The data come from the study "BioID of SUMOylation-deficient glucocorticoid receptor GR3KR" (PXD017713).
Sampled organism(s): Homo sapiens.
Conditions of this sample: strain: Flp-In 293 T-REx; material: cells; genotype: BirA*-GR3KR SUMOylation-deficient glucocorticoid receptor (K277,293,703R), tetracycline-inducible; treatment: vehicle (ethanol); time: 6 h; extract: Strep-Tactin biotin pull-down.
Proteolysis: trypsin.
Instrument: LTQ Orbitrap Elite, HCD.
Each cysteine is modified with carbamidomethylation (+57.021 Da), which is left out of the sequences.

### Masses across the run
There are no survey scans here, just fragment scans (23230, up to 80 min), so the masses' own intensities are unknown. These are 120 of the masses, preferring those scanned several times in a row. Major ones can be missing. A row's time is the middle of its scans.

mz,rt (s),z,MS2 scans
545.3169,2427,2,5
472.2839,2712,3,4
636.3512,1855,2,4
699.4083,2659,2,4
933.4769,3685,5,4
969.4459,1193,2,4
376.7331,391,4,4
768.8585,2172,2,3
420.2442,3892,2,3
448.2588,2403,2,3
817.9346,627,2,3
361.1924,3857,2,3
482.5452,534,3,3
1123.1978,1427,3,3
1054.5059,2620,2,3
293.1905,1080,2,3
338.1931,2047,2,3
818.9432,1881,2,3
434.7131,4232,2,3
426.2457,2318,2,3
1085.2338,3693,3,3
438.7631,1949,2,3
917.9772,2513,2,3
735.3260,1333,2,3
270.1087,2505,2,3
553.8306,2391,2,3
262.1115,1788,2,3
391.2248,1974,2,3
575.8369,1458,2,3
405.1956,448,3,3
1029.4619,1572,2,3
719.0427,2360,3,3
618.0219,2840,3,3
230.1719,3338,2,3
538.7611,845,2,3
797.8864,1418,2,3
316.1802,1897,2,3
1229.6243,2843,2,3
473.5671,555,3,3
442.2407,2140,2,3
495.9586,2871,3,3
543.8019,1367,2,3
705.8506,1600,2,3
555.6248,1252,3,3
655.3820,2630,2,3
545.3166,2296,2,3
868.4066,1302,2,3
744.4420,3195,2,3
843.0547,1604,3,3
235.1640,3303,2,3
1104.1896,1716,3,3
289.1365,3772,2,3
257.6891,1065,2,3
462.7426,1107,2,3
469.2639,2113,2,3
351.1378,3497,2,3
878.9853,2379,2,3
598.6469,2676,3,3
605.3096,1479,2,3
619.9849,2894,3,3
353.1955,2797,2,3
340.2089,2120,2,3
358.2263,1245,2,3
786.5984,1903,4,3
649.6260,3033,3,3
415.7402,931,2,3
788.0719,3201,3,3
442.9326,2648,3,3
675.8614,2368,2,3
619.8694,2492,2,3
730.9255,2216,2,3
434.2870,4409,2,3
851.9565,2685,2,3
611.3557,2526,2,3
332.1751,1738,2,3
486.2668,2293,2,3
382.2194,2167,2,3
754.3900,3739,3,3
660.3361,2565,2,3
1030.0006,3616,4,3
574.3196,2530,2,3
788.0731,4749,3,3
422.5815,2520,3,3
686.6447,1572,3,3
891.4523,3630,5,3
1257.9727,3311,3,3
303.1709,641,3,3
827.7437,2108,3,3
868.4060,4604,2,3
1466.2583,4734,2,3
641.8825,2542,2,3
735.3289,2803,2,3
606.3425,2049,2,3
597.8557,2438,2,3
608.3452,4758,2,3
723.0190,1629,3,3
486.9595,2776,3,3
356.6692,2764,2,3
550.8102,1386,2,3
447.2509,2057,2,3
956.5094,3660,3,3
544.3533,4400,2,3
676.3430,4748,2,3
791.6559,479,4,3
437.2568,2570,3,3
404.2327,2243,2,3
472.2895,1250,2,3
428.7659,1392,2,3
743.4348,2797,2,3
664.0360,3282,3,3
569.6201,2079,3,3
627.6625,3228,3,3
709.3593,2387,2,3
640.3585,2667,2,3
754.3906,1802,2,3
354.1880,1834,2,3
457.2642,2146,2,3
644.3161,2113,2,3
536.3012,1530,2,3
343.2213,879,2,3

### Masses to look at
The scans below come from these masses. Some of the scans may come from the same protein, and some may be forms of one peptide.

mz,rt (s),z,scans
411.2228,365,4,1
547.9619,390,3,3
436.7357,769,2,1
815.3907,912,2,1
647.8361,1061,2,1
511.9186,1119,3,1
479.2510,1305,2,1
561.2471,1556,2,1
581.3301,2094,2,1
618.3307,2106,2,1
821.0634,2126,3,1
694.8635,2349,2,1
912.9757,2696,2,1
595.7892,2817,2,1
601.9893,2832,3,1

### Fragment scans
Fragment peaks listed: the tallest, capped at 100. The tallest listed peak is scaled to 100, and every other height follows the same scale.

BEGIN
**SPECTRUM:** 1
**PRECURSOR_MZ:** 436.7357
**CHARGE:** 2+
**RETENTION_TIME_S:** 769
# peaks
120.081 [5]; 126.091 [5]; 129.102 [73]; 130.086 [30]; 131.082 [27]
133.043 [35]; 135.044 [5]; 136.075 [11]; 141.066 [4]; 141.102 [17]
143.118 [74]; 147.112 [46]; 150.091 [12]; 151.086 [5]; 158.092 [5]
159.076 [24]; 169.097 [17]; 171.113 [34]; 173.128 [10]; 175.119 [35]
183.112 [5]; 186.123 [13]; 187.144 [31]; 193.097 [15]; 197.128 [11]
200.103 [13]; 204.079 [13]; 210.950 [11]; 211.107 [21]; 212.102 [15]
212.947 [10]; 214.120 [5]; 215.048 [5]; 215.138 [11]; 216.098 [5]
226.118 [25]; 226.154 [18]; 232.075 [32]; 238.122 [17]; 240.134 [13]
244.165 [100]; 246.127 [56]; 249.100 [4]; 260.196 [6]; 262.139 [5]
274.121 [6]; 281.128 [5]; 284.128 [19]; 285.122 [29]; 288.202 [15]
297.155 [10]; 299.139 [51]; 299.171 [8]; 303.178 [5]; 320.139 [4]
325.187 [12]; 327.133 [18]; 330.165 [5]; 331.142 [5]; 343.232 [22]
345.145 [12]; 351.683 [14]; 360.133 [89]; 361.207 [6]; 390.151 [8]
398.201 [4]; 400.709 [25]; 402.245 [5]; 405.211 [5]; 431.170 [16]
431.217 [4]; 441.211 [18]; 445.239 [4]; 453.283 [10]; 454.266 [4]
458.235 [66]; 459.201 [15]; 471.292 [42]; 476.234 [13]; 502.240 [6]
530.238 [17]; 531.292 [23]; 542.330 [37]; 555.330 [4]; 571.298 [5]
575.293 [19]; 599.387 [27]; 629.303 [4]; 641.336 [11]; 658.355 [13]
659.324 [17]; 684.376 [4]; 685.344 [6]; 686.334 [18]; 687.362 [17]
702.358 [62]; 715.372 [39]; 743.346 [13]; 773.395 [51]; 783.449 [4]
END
Ions assigned: 147.112: y1, 244.165: y2, 343.232: y3, 471.292: y4, 542.330: y5, 702.358: y6, 351.683: y6(2+), 773.395: y7, 171.113: b2, 331.142: b3, 530.238: b5, 629.303: b6, 129.102: y1-H2O, 130.086: y1-NH3, 226.154: y2-H2O, 453.283: y4-H2O, 454.266: y4-NH3, 143.118: a2, 502.240: a5, 299.171: int. AQV, 325.187: int. QVP, 360.133: int. CAQ, 431.170: int. ACAQ, 459.201: int. CAQV, 133.043: immonium C(cam)
Proposed sequence: VACAQVPK
Match probability: 0.99
From: Methylcrotonoyl-CoA carboxylase beta chain, mitochondrial (MCCC2, Q9HCC0)

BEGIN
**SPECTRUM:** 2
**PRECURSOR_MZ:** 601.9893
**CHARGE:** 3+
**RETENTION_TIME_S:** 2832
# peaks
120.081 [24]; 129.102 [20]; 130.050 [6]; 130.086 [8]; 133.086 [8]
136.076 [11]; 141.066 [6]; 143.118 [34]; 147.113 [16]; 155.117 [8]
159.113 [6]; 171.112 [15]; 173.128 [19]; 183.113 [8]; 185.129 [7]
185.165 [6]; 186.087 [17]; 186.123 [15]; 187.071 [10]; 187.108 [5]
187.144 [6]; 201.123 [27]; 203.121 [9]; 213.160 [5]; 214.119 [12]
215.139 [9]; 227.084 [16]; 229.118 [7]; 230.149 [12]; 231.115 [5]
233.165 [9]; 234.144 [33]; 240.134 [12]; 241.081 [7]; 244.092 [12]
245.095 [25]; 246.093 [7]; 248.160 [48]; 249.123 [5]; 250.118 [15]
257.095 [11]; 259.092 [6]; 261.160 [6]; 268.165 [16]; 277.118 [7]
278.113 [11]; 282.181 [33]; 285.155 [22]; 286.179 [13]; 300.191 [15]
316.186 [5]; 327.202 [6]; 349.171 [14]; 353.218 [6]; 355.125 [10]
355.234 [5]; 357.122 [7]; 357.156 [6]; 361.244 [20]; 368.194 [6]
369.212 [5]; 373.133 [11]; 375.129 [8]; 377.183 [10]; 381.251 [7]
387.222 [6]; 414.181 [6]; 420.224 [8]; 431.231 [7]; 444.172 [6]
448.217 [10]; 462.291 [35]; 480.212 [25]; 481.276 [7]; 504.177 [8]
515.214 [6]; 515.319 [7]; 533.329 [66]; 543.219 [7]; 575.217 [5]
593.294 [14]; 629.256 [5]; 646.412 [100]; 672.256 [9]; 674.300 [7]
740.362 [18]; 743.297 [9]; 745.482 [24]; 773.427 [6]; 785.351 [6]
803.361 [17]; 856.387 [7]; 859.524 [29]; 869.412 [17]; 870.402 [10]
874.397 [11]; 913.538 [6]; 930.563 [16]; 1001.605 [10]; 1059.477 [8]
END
Ions assigned: 147.113: y1, 248.160: y2, 361.244: y3, 462.291: y4, 533.329: y5, 646.412: y6, 745.482: y7, 859.524: y8, 930.563: y9, 1001.605: y10, 201.123: b2, 300.191: b3, 431.231: b4, 803.361: b8, 874.397: b9, 1059.477: b11, 129.102: y1-H2O, 130.086: y1-NH3, 230.149: y2-H2O, 515.319: y5-H2O, 913.538: y9-NH3, 183.113: b2-H2O, 282.181: b3-H2O, 785.351: b8-H2O, 856.387: b9-H2O, 173.128: a2, 159.113: int. SV-CO, 185.129: int. LA, 185.165: int. VL-CO, 186.087: int. AN, 186.123: int. NV-CO, 187.071: int. GE, 187.108: int. SV, 187.144: int. TI-CO, 203.121: int. VM-CO, 213.160: int. VL, 214.119: int. NV, 215.139: int. TI, 231.115: int. VM, 241.081: int. EQ[Deamidated]-H2O, 244.092: int. GGE, 259.092: int. EQ[Deamidated], 285.155: int. ANV, 316.186: int. TIT, 327.202: int. NVL, 373.133: int. GGEQ[Deamidated], 387.222: int. ATIT
Proposed sequence: ISVMGGEQ[Deamidated]AANVLATITK
Match probability: 0.95
From: Methylcrotonoyl-CoA carboxylase beta chain, mitochondrial (MCCC2, Q9HCC0)

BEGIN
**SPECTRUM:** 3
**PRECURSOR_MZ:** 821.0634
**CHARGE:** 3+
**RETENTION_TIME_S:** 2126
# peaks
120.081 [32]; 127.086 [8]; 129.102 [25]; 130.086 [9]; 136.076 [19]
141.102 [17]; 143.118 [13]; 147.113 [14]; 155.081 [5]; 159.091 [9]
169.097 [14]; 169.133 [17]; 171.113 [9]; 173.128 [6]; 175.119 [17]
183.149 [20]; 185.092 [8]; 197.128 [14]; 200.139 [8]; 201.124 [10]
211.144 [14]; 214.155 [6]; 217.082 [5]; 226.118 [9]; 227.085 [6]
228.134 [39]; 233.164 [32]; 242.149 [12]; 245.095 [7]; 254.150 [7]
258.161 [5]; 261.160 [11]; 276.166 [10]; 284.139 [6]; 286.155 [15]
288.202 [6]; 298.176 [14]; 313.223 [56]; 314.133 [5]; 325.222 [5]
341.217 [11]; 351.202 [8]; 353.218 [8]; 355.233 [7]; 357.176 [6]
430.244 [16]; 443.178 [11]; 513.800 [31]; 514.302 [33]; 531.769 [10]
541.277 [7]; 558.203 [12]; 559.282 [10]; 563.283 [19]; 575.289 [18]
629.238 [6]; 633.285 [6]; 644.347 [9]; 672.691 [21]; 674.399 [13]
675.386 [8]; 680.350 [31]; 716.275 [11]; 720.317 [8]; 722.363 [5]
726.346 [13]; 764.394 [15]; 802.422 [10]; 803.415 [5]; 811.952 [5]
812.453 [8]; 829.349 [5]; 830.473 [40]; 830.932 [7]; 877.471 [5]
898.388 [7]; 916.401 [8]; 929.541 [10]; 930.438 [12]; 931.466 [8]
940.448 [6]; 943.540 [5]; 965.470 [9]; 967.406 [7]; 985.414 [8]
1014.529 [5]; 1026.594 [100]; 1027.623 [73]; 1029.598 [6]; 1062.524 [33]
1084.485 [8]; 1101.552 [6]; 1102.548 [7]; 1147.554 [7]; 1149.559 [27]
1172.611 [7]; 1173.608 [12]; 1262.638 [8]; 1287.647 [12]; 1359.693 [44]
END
Ions assigned: 147.113: y1, 430.244: y3, 559.282: y4, 802.422: y6, 965.470: y7, 1062.524: y8, 531.769: y8(2+), 1149.559: y9, 575.289: y9(2+), 1262.638: y10, 1359.693: y11, 680.350: y11(2+), 169.097: b2, 629.238: b6, 716.275: b7, 829.349: b8, 916.401: b9, 129.102: y1-H2O, 130.086: y1-NH3, 541.277: y4-H2O, 764.394: y13-H2O(2+), 898.388: b9-H2O, 985.414: b10-H2O, 1084.485: b11-H2O, 141.102: a2, 228.134: a3, 298.176: int. PIS, 314.133: int. PSE, 443.178: int. PSEE, 558.203: int. PSEED, 633.285: int. PYKDE, 136.076: immonium Y, 159.091: immonium W
Proposed sequence: APSEEDSLSSVPISPYKDEPWK
Match probability: 0.99
From: Small ribosomal subunit protein mS40 (MRPS18B, Q9Y676)

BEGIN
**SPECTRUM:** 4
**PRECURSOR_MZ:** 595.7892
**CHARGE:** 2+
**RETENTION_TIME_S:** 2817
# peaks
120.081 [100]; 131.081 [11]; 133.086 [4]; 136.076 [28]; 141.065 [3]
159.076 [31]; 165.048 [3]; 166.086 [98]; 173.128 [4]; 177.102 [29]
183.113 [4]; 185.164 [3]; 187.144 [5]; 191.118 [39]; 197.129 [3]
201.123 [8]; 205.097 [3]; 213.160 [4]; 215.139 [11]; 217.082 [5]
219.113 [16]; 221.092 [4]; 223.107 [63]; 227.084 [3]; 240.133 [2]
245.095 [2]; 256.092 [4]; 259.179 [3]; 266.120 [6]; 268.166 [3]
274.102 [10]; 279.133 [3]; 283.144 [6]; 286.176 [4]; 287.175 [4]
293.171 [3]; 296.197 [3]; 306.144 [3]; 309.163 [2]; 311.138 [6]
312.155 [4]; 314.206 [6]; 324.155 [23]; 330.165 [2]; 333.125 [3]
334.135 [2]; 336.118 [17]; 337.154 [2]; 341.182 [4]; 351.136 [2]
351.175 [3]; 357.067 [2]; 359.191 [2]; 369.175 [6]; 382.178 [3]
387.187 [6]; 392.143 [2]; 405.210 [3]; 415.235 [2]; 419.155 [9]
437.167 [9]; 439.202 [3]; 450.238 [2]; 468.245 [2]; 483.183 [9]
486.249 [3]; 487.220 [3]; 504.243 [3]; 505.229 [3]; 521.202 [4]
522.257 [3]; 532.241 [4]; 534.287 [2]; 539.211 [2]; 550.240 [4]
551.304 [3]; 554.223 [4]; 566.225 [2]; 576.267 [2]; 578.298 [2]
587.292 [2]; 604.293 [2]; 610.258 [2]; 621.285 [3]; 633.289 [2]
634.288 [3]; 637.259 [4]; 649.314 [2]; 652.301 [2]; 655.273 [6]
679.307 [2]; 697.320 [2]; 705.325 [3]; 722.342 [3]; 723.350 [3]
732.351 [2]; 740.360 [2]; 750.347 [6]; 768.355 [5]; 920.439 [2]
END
Ions assigned: 166.086: y1, 223.107: y2, 324.155: y3, 219.113: b2, 382.178: b3, 554.223: b5, 655.273: b6, 768.355: b7, 205.097: y2-H2O, 306.144: y3-H2O, 405.210: y4-H2O, 637.259: b6-H2O, 750.347: b7-H2O, 191.118: a2, 740.360: a7, 131.081: int. TG-CO, 141.065: int. TG-H2O, 159.076: int. TG, 173.128: int. VT-CO, 183.113: int. VT-H2O, 185.164: int. LV-CO, 187.144: int. TL-CO, 197.129: int. TL-H2O, 201.123: int. VT, 213.160: int. LV, 215.139: int. TL, 217.082: int. DT, 221.092: int. YG, 256.092: int. GDT-H2O, 274.102: int. GDT, 283.144: int. FY-CO, 296.197: int. TLV-H2O, 311.138: int. FY, 312.155: int. DTL-H2O, 314.206: int. TLV, 330.165: int. DTL, 336.118: int. YGD, 387.187: int. GDTL, 437.167: int. YGDT, 483.183: int. FYGD, 120.081: immonium F, 136.076: immonium Y
Proposed sequence: AFYGDTLVTGF
Match probability: 0.99
From: Methylcrotonoyl-CoA carboxylase beta chain, mitochondrial (MCCC2, Q9HCC0)

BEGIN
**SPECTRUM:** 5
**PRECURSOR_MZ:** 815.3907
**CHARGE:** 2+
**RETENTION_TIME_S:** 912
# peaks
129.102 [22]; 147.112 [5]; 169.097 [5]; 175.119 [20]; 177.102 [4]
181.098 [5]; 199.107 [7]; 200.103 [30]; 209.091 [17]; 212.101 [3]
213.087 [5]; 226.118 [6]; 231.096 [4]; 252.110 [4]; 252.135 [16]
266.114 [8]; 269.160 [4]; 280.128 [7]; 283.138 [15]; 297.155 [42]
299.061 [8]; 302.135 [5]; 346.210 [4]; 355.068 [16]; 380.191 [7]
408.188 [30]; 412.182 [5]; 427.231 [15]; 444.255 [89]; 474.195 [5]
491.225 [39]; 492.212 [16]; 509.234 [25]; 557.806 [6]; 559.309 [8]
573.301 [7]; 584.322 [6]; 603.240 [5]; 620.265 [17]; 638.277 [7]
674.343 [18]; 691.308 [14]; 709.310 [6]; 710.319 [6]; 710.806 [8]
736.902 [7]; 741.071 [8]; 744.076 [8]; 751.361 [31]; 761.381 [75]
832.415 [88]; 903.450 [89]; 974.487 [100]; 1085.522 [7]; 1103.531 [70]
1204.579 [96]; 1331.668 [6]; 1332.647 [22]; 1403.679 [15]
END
Ions assigned: 175.119: y1, 444.255: y4, 573.301: y5, 674.343: y6, 761.381: y7, 832.415: y8, 903.450: y9, 974.487: y10, 1103.531: y11, 1204.579: y12, 1332.647: y13, 1403.679: y14, 427.231: y4-NH3, 1085.522: y11-H2O, 209.091: b2-H2O, 280.128: b3-H2O, 408.188: b4-H2O, 509.234: b5-H2O, 638.277: b6-H2O, 709.310: b7-H2O, 199.107: a2, 169.097: int. PA, 200.103: int. AQ, 213.087: int. TE-H2O, 231.096: int. TE, 297.155: int. PAQ, 302.135: int. TEA
Proposed sequence: EPAQTEAAASTEPATR
Match probability: 0.99
From: ATP-dependent RNA helicase DDX51 (DDX51, Q8N8A6)

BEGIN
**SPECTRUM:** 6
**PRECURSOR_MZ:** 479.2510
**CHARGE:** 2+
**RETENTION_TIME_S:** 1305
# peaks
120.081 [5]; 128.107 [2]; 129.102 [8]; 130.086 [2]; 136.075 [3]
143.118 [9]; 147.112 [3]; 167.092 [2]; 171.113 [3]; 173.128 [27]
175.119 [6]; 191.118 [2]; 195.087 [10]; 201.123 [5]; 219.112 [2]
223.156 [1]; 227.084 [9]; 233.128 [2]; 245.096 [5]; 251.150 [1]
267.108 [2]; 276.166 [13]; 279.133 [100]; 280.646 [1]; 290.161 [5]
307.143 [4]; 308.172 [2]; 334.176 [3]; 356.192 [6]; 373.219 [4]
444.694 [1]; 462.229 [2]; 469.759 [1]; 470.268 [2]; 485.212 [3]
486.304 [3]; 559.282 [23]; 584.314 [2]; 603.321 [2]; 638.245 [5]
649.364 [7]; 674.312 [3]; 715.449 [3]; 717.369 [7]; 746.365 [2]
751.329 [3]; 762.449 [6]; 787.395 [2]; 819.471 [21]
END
Ions assigned: 175.119: y1, 276.166: y2, 462.229: y4, 559.282: y5, 674.312: y6, 787.395: y7, 171.113: b2, 143.118: a2
Proposed sequence: GIIDPADTR
Match probability: 0.99
From: Methylcrotonoyl-CoA carboxylase beta chain, mitochondrial (MCCC2, Q9HCC0)

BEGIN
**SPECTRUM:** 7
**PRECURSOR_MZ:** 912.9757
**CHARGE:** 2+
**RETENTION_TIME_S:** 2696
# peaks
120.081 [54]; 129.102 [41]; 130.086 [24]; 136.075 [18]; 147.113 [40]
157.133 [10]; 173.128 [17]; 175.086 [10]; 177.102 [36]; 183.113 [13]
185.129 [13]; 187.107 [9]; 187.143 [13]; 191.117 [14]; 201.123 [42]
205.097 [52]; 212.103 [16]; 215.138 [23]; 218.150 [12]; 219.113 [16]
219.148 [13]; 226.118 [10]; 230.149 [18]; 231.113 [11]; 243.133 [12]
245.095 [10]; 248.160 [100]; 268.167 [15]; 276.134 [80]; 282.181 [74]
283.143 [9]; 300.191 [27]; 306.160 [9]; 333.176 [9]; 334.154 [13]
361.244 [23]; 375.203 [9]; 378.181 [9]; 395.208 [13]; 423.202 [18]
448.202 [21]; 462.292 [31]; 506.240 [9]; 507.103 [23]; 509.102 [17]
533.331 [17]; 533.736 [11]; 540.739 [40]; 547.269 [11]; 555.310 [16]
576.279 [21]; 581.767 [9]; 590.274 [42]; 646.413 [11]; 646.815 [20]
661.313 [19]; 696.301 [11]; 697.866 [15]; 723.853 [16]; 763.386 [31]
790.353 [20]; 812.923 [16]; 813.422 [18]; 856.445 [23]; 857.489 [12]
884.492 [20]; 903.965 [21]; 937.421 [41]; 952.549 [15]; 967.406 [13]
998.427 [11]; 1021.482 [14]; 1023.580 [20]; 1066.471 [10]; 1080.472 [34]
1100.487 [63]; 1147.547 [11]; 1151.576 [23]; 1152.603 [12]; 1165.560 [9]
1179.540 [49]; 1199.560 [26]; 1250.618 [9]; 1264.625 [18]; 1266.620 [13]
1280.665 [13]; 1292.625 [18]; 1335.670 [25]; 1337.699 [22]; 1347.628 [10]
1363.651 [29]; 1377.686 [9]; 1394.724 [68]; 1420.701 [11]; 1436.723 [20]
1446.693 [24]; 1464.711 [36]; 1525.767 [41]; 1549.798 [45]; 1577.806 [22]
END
Relative to scan 2, this peptide measures about 20.99 Da heavier. The peaks in common include that scan's b2, b3, y1, y2, y3, y4, y5 and y6. Moved by the same mass: that scan's b11 to 1080.472.
Ions assigned: 147.113: y1, 248.160: y2, 361.244: y3, 462.292: y4, 533.331: y5, 646.413: y6, 1337.699: y13, 1394.724: y14, 697.866: y14(2+), 1525.767: y15, 763.386: y15(2+), 812.923: y16(2+), 856.445: y17(2+), 201.123: b2, 300.191: b3, 696.301: b7, 1080.472: b11, 1179.540: b12, 1292.625: b13, 1363.651: b14, 1464.711: b15, 1577.806: b16, 129.102: y1-H2O, 130.086: y1-NH3, 230.149: y2-H2O, 1377.686: y14-NH3, 183.113: b2-H2O, 282.181: b3-H2O, 1446.693: b15-H2O, 173.128: a2, 1264.625: a13, 1335.670: a14, 1436.723: a15, 1549.798: a16, 903.965: precursor-H2O(2+), 157.133: int. LA-CO, 185.129: int. LA, 187.107: int. SV, 187.143: int. TI-CO, 215.138: int. TI, 813.422: y16(2+)+i
Proposed sequence: ISVMGGEQAANVLATITK and a sodium ion in place of a proton (+21.982 Da), position not fixed by the fragments
Match probability: 0.90
From: Methylcrotonoyl-CoA carboxylase beta chain, mitochondrial (MCCC2, Q9HCC0)

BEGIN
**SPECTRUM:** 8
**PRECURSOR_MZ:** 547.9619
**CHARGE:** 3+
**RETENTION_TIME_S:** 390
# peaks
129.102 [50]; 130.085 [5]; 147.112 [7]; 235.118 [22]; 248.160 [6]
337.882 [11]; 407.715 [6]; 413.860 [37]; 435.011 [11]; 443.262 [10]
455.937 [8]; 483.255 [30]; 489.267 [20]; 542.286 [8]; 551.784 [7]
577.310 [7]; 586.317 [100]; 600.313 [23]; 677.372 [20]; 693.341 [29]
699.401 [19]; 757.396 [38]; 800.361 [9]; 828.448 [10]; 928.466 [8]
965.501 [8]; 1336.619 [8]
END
Ions assigned: 147.112: y1, 248.160: y2, 489.267: y5, 586.317: y6, 699.401: y7, 828.448: y8, 965.501: y9, 483.255: y9(2+), 551.784: y10(2+), 600.313: y11(2+), 693.341: y13(2+), 757.396: y14(2+), 129.102: b2(2+), 443.262: b4, 677.372: b6, 407.715: b7(2+), 577.310: b10(2+), 130.085: y1-NH3, 542.286: precursor-NH3(3+), 235.118: int. PH
Proposed sequence: KKGEPHHELPPGSTK
Match probability: 0.99
From: Cellular tumor antigen p53 (TP53, P04637)

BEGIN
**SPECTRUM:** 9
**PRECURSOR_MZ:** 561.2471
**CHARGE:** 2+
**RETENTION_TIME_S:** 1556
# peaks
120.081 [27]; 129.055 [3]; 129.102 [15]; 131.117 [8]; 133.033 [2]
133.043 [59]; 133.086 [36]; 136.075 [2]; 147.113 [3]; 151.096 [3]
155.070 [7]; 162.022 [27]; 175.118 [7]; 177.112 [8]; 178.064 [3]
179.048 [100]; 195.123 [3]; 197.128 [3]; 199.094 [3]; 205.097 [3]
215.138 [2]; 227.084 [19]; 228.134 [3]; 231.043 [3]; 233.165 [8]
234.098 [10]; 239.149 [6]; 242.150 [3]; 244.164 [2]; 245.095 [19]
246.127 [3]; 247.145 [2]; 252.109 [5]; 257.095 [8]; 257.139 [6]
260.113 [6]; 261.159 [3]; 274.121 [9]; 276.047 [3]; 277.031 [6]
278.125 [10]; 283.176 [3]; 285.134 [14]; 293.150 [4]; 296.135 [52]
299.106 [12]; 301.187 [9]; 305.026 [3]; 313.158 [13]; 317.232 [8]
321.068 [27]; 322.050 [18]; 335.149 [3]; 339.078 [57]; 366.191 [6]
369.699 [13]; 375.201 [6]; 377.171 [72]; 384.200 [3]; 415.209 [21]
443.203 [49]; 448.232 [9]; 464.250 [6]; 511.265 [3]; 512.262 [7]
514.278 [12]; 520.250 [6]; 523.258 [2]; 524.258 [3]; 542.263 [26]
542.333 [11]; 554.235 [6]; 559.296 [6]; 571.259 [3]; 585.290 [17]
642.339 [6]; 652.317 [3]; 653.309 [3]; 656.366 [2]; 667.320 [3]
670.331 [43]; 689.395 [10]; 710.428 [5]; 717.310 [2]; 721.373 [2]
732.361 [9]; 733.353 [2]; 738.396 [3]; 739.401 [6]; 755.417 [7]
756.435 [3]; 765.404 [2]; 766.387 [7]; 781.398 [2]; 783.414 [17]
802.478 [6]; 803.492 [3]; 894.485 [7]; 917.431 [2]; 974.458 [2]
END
Ions assigned: 179.048: y1, 339.078: y2, 296.135: b3, 443.203: b4, 670.331: b6, 783.414: b7, 321.068: y2-H2O, 278.125: b3-H2O, 524.258: b5-H2O, 652.317: b6-H2O, 653.309: b6-NH3, 765.404: b7-H2O, 766.387: b7-NH3, 415.209: a4, 642.339: a6, 755.417: a7, 375.201: int. FVQ, 384.200: int. HFV, 512.262: int. HFVQ, 120.081: immonium F, 133.043: immonium C(cam)
Proposed sequence: GTHFVQLCC
Match probability: 0.99
From: Methylcrotonoyl-CoA carboxylase beta chain, mitochondrial (MCCC2, Q9HCC0)

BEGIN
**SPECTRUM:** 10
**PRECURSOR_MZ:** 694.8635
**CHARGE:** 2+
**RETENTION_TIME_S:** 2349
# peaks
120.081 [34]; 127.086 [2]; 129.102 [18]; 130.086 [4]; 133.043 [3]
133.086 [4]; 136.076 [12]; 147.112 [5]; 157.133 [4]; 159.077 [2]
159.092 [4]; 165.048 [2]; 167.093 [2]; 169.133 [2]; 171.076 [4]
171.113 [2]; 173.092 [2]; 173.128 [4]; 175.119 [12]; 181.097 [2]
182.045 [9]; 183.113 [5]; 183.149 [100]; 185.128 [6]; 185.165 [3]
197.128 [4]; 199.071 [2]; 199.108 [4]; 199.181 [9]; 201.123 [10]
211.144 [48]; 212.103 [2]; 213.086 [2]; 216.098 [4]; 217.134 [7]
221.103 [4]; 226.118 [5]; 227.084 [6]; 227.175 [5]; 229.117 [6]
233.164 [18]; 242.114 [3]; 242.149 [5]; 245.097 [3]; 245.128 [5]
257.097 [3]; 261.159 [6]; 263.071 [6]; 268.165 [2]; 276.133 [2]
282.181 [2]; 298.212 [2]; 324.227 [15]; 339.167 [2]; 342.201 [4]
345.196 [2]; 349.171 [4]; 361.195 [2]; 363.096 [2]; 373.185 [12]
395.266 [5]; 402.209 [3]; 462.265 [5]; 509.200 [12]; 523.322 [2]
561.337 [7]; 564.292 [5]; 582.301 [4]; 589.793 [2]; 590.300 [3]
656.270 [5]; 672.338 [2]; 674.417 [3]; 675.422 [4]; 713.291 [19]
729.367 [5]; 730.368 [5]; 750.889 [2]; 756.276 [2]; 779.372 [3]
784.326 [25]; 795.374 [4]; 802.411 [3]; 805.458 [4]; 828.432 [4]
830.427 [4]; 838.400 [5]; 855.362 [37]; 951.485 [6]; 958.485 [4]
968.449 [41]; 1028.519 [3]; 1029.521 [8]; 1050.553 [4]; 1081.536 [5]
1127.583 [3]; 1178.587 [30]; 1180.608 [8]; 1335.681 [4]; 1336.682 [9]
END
Ions assigned: 147.112: y1, 349.171: y3, 509.200: y4, 656.270: y5, 713.291: y6, 784.326: y7, 855.362: y8, 968.449: y9, 1081.536: y10, 1178.587: y11, 589.793: y11(2+), 211.144: b2, 1127.583: b11, 129.102: y1-H2O, 130.086: y1-NH3, 183.149: a2, 157.133: int. LA-CO, 185.128: int. LA, 199.181: int. IL-CO, 227.175: int. IL, 276.133: int. AGF, 298.212: int. ILA, 324.227: int. IPI, 363.096: int. CSD, 395.266: int. PILA, 523.322: int. PILAAG, 120.081: immonium F, 133.043: immonium C(cam)
Proposed sequence: PIPILAAGFCSDK
Match probability: 0.99
From: WD repeat-containing protein 43 (WDR43, Q15061)

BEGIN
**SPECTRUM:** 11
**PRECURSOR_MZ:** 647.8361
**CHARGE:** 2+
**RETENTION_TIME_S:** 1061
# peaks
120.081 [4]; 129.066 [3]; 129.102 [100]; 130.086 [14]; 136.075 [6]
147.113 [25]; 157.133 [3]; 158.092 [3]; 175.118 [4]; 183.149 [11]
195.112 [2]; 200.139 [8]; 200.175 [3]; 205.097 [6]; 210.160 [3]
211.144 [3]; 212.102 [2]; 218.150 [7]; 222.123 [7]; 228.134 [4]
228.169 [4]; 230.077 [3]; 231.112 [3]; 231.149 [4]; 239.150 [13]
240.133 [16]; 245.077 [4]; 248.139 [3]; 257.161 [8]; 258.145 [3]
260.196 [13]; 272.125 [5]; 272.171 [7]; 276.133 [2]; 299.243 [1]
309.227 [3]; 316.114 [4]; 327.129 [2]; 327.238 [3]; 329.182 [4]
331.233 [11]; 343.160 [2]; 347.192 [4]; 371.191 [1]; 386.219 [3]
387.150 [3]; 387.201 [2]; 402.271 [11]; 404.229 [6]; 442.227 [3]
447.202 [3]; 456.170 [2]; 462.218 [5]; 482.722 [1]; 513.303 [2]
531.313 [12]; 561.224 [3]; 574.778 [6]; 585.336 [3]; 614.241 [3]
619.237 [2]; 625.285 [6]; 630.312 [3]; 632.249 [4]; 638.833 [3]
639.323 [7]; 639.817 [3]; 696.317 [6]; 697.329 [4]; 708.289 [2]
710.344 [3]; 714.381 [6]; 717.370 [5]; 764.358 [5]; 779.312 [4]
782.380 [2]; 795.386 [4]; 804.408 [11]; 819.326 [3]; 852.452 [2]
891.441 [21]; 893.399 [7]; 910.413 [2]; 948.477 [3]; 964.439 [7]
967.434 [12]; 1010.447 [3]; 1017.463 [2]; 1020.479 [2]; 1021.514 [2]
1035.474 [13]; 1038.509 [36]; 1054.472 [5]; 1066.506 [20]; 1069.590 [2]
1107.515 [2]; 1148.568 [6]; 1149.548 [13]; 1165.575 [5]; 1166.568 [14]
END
Ions assigned: 147.113: y1, 260.196: y2, 331.233: y3, 402.271: y4, 531.313: y5, 717.370: y7, 804.408: y8, 891.441: y9, 1038.509: y10, 1166.568: y11, 257.161: b2, 404.229: b3, 764.358: b7, 893.399: b8, 447.202: b8(2+), 964.439: b9, 482.722: b9(2+), 1035.474: b10, 574.778: b11(2+), 129.102: y1-H2O, 130.086: y1-NH3, 513.303: y5-H2O, 1149.548: y11-NH3, 239.150: b2-H2O, 240.133: b2-NH3, 386.219: b3-H2O, 387.201: b3-NH3, 1017.463: b10-H2O, 638.833: precursor-H2O(2+), 639.323: precursor-NH3(2+), 245.077: int. DE, 248.139: int. QF-CO, 272.125: int. EAA, 276.133: int. QF, 316.114: int. ADE, 387.150: int. ADEA, 120.081: immonium F
Proposed sequence: KQFSSADEAALK
Match probability: 0.99
From: Methylcrotonoyl-CoA carboxylase beta chain, mitochondrial (MCCC2, Q9HCC0)

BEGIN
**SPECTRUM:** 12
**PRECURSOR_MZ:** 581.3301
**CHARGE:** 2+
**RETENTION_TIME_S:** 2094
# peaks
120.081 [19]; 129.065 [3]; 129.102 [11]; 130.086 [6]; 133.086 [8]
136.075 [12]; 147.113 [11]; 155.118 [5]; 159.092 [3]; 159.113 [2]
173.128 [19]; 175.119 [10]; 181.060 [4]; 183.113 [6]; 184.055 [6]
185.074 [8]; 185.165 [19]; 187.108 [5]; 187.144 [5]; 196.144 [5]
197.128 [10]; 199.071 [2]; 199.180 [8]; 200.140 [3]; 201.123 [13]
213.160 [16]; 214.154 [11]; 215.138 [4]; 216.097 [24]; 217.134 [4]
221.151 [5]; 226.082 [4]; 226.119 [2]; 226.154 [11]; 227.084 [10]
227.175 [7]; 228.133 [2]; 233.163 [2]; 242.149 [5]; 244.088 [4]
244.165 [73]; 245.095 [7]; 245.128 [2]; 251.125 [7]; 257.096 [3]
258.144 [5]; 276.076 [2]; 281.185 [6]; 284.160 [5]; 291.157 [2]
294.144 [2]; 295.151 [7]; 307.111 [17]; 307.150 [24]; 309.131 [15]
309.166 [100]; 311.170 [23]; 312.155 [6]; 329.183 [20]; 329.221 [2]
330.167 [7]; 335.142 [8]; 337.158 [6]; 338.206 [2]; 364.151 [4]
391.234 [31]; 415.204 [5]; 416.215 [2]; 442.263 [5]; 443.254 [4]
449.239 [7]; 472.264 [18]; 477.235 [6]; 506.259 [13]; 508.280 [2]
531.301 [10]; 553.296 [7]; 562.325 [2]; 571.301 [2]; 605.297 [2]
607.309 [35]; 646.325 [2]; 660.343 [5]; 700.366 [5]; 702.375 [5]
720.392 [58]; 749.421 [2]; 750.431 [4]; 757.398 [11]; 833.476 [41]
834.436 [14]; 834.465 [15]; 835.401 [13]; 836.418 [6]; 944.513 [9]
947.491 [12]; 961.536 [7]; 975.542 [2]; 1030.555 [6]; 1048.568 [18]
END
Ions assigned: 147.113: y1, 244.165: y2, 391.234: y3, 506.259: y4, 607.309: y5, 720.392: y6, 833.476: y7, 961.536: y8, 1048.568: y9, 201.123: b2, 329.183: b3, 442.263: b4, 129.102: y1-H2O, 130.086: y1-NH3, 226.154: y2-H2O, 295.151: y5-H2O(2+), 702.375: y6-H2O, 944.513: y8-NH3, 472.264: y8-H2O(2+), 1030.555: y9-H2O, 183.113: b2-H2O, 311.170: b3-H2O, 312.155: b3-NH3, 173.128: a2, 187.144: int. LT-CO, 197.128: int. LT-H2O, 199.180: int. IL-CO, 214.154: int. QI-CO, 215.138: int. LT, 216.097: int. SQ, 217.134: int. FP-CO, 227.175: int. IL, 242.149: int. QI, 245.128: int. FP, 330.167: int. LTD, 364.151: int. TDF, 477.235: int. LTDF, 120.081: immonium F
Proposed sequence: LSQILTDFPK
Match probability: 0.99
From: GTP-binding protein 4 (GTPBP4, Q9BZE4)

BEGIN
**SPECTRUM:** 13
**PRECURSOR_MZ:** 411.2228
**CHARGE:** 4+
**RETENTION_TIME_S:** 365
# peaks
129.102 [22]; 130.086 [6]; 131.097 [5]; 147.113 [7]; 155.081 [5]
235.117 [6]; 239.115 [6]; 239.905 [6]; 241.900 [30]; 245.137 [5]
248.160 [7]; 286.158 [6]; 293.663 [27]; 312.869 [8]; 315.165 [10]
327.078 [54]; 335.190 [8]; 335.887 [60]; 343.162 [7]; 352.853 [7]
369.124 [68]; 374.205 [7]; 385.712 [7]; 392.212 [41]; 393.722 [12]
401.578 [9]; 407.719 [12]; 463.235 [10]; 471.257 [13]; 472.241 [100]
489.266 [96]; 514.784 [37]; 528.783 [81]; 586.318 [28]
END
The same neutral mass as scan 8, at another charge and at about the same time. Shared peaks include scan 8's b2(2+), b7(2+), y1, y2, y5 and y6.
Ions assigned: 147.113: y1, 248.160: y2, 335.190: y3, 392.212: y4, 489.266: y5, 245.137: y5(2+), 586.318: y6, 293.663: y6(2+), 129.102: b2(2+), 407.719: b7(2+), 472.241: b8(2+), 315.165: b8(3+), 528.783: b9(2+), 352.853: b9(3+), 130.086: y1-NH3, 374.205: y4-H2O, 471.257: y5-H2O, 463.235: b8-H2O(2+), 155.081: int. PG, 235.117: int. PH, 343.162: int. PGST
Proposed sequence: KKGEPHHELPPGSTK
Match probability: 0.99
From: Cellular tumor antigen p53 (TP53, P04637)

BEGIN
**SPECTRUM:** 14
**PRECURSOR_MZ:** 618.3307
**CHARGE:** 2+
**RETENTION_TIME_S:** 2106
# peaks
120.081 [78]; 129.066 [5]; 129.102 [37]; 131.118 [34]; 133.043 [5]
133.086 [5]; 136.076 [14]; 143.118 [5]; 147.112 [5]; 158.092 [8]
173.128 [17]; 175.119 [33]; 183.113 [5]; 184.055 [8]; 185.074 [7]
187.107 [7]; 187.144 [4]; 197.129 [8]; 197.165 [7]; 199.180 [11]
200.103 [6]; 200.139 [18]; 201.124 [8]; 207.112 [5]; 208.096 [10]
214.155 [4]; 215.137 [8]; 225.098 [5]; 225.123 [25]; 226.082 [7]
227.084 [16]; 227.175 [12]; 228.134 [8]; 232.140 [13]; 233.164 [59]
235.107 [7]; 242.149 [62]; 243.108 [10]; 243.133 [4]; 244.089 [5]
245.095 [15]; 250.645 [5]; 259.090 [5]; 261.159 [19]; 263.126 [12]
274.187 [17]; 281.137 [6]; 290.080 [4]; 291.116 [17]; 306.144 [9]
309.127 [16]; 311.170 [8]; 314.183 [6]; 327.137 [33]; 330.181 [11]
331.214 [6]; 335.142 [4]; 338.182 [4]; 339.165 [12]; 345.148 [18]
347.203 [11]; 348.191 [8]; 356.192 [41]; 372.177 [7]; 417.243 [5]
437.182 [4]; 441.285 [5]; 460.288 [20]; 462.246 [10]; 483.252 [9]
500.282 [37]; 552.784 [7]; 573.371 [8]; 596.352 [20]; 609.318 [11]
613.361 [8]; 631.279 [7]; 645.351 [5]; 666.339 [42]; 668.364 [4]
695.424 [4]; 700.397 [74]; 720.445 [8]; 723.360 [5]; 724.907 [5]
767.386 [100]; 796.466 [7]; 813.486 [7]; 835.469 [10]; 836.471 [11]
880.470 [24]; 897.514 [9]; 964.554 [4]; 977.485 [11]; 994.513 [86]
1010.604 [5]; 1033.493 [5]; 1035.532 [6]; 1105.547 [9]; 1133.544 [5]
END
Ions assigned: 175.119: y1, 232.140: y2, 462.246: y4, 609.318: y5, 666.339: y6, 767.386: y7, 880.470: y8, 994.513: y9, 242.149: b2, 356.192: b3, 158.092: y1-NH3, 314.183: y3-NH3, 977.485: y9-NH3, 1105.547: y10-NH3, 552.784: y10-H2O(2+), 225.123: b2-NH3, 338.182: b3-H2O, 339.165: b3-NH3, 214.155: a2, 306.144: int. TGF, 437.182: int. TGFM, 120.081: immonium F
Proposed sequence: LQNITGFMVGR
Match probability: 0.99
From: Methylcrotonoyl-CoA carboxylase beta chain, mitochondrial (MCCC2, Q9HCC0)

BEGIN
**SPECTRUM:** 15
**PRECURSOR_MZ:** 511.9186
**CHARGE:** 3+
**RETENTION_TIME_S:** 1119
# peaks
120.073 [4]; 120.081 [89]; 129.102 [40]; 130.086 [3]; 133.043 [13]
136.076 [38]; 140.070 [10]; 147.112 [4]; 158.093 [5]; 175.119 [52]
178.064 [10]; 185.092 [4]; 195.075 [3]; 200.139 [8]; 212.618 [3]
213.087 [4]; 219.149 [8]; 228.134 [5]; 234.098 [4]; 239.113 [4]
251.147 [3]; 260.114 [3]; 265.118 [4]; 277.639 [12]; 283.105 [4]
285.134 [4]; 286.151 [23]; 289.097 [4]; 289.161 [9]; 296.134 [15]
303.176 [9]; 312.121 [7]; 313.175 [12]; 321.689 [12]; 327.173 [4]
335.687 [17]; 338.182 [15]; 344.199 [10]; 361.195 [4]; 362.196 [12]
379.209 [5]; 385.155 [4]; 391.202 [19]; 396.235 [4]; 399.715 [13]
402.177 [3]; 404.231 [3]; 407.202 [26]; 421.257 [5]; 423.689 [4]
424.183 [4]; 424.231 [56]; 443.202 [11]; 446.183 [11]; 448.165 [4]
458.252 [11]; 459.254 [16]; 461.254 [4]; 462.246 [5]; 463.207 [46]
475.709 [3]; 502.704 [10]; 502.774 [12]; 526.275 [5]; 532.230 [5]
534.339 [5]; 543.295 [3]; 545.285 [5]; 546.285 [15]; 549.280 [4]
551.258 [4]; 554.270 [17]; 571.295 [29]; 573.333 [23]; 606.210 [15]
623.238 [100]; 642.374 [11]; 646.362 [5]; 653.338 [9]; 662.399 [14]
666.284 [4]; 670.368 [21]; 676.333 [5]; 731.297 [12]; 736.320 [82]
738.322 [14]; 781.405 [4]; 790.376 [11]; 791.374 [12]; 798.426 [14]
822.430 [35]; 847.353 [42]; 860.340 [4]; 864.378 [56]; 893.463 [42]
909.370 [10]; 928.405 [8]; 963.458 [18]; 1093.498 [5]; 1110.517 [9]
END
Ions assigned: 175.119: y1, 303.176: y2, 463.207: y3, 623.238: y4, 312.121: y4(2+), 736.320: y5, 864.378: y6, 963.458: y7, 1110.517: y8, 424.231: b4, 212.618: b4(2+), 571.295: b5, 286.151: b5(2+), 670.368: b6, 335.687: b6(2+), 798.426: b7, 399.715: b7(2+), 158.093: y1-NH3, 446.183: y3-NH3, 606.210: y4-NH3, 847.353: y6-NH3, 424.183: y6-NH3(2+), 1093.498: y8-NH3, 407.202: b4-NH3, 554.270: b5-NH3, 277.639: b5-NH3(2+), 653.338: b6-NH3, 327.173: b6-NH3(2+), 781.405: b7-NH3, 391.202: b7-NH3(2+), 396.235: a4, 642.374: a6, 200.139: int. VQ-CO, 228.134: int. VQ, 239.113: int. TH, 285.134: int. HF, 289.097: int. CQ, 296.134: int. GTH, 402.177: int. QLC, 443.202: int. GTHF, 120.081: immonium F, 133.043: immonium C(cam)
Proposed sequence: KGTHFVQLCCQR
Match probability: 0.99
From: Methylcrotonoyl-CoA carboxylase beta chain, mitochondrial (MCCC2, Q9HCC0)

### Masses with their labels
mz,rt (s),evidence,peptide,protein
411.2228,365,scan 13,KKGEPHHELPPGSTK,TP53
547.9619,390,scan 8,KKGEPHHELPPGSTK,TP53
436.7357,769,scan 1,VACAQVPK,MCCC2
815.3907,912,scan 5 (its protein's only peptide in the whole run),EPAQTEAAASTEPATR,DDX51 (rests on one peptide)
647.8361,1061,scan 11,KQFSSADEAALK,MCCC2
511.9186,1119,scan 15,KGTHFVQLCCQR,MCCC2
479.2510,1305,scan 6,GIIDPADTR,MCCC2
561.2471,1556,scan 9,GTHFVQLCC,MCCC2
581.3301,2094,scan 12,LSQILTDFPK,GTPBP4
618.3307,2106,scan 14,LQNITGFMVGR,MCCC2
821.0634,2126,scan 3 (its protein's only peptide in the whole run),APSEEDSLSSVPISPYKDEPWK,MRPS18B (rests on one peptide)
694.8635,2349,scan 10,PIPILAAGFCSDK,WDR43
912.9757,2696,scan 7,ISVMGGEQAANVLATITK + a sodium ion in place of a proton (+21.982 Da) (site open),MCCC2
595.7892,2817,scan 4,AFYGDTLVTGF,MCCC2
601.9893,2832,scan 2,ISVMGGEQ[Deamidated]AANVLATITK,MCCC2

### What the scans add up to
- Scans 1, 2, 4, 6, 7, 9, 11, 14 and 15: 8 peptides of Methylcrotonoyl-CoA carboxylase beta chain, mitochondrial (MCCC2, Q9HCC0). These scans cover residues 349-359, 383-394, 401-411, 429-436, 470-487, 495-506 and 530-538 of its 563 residues.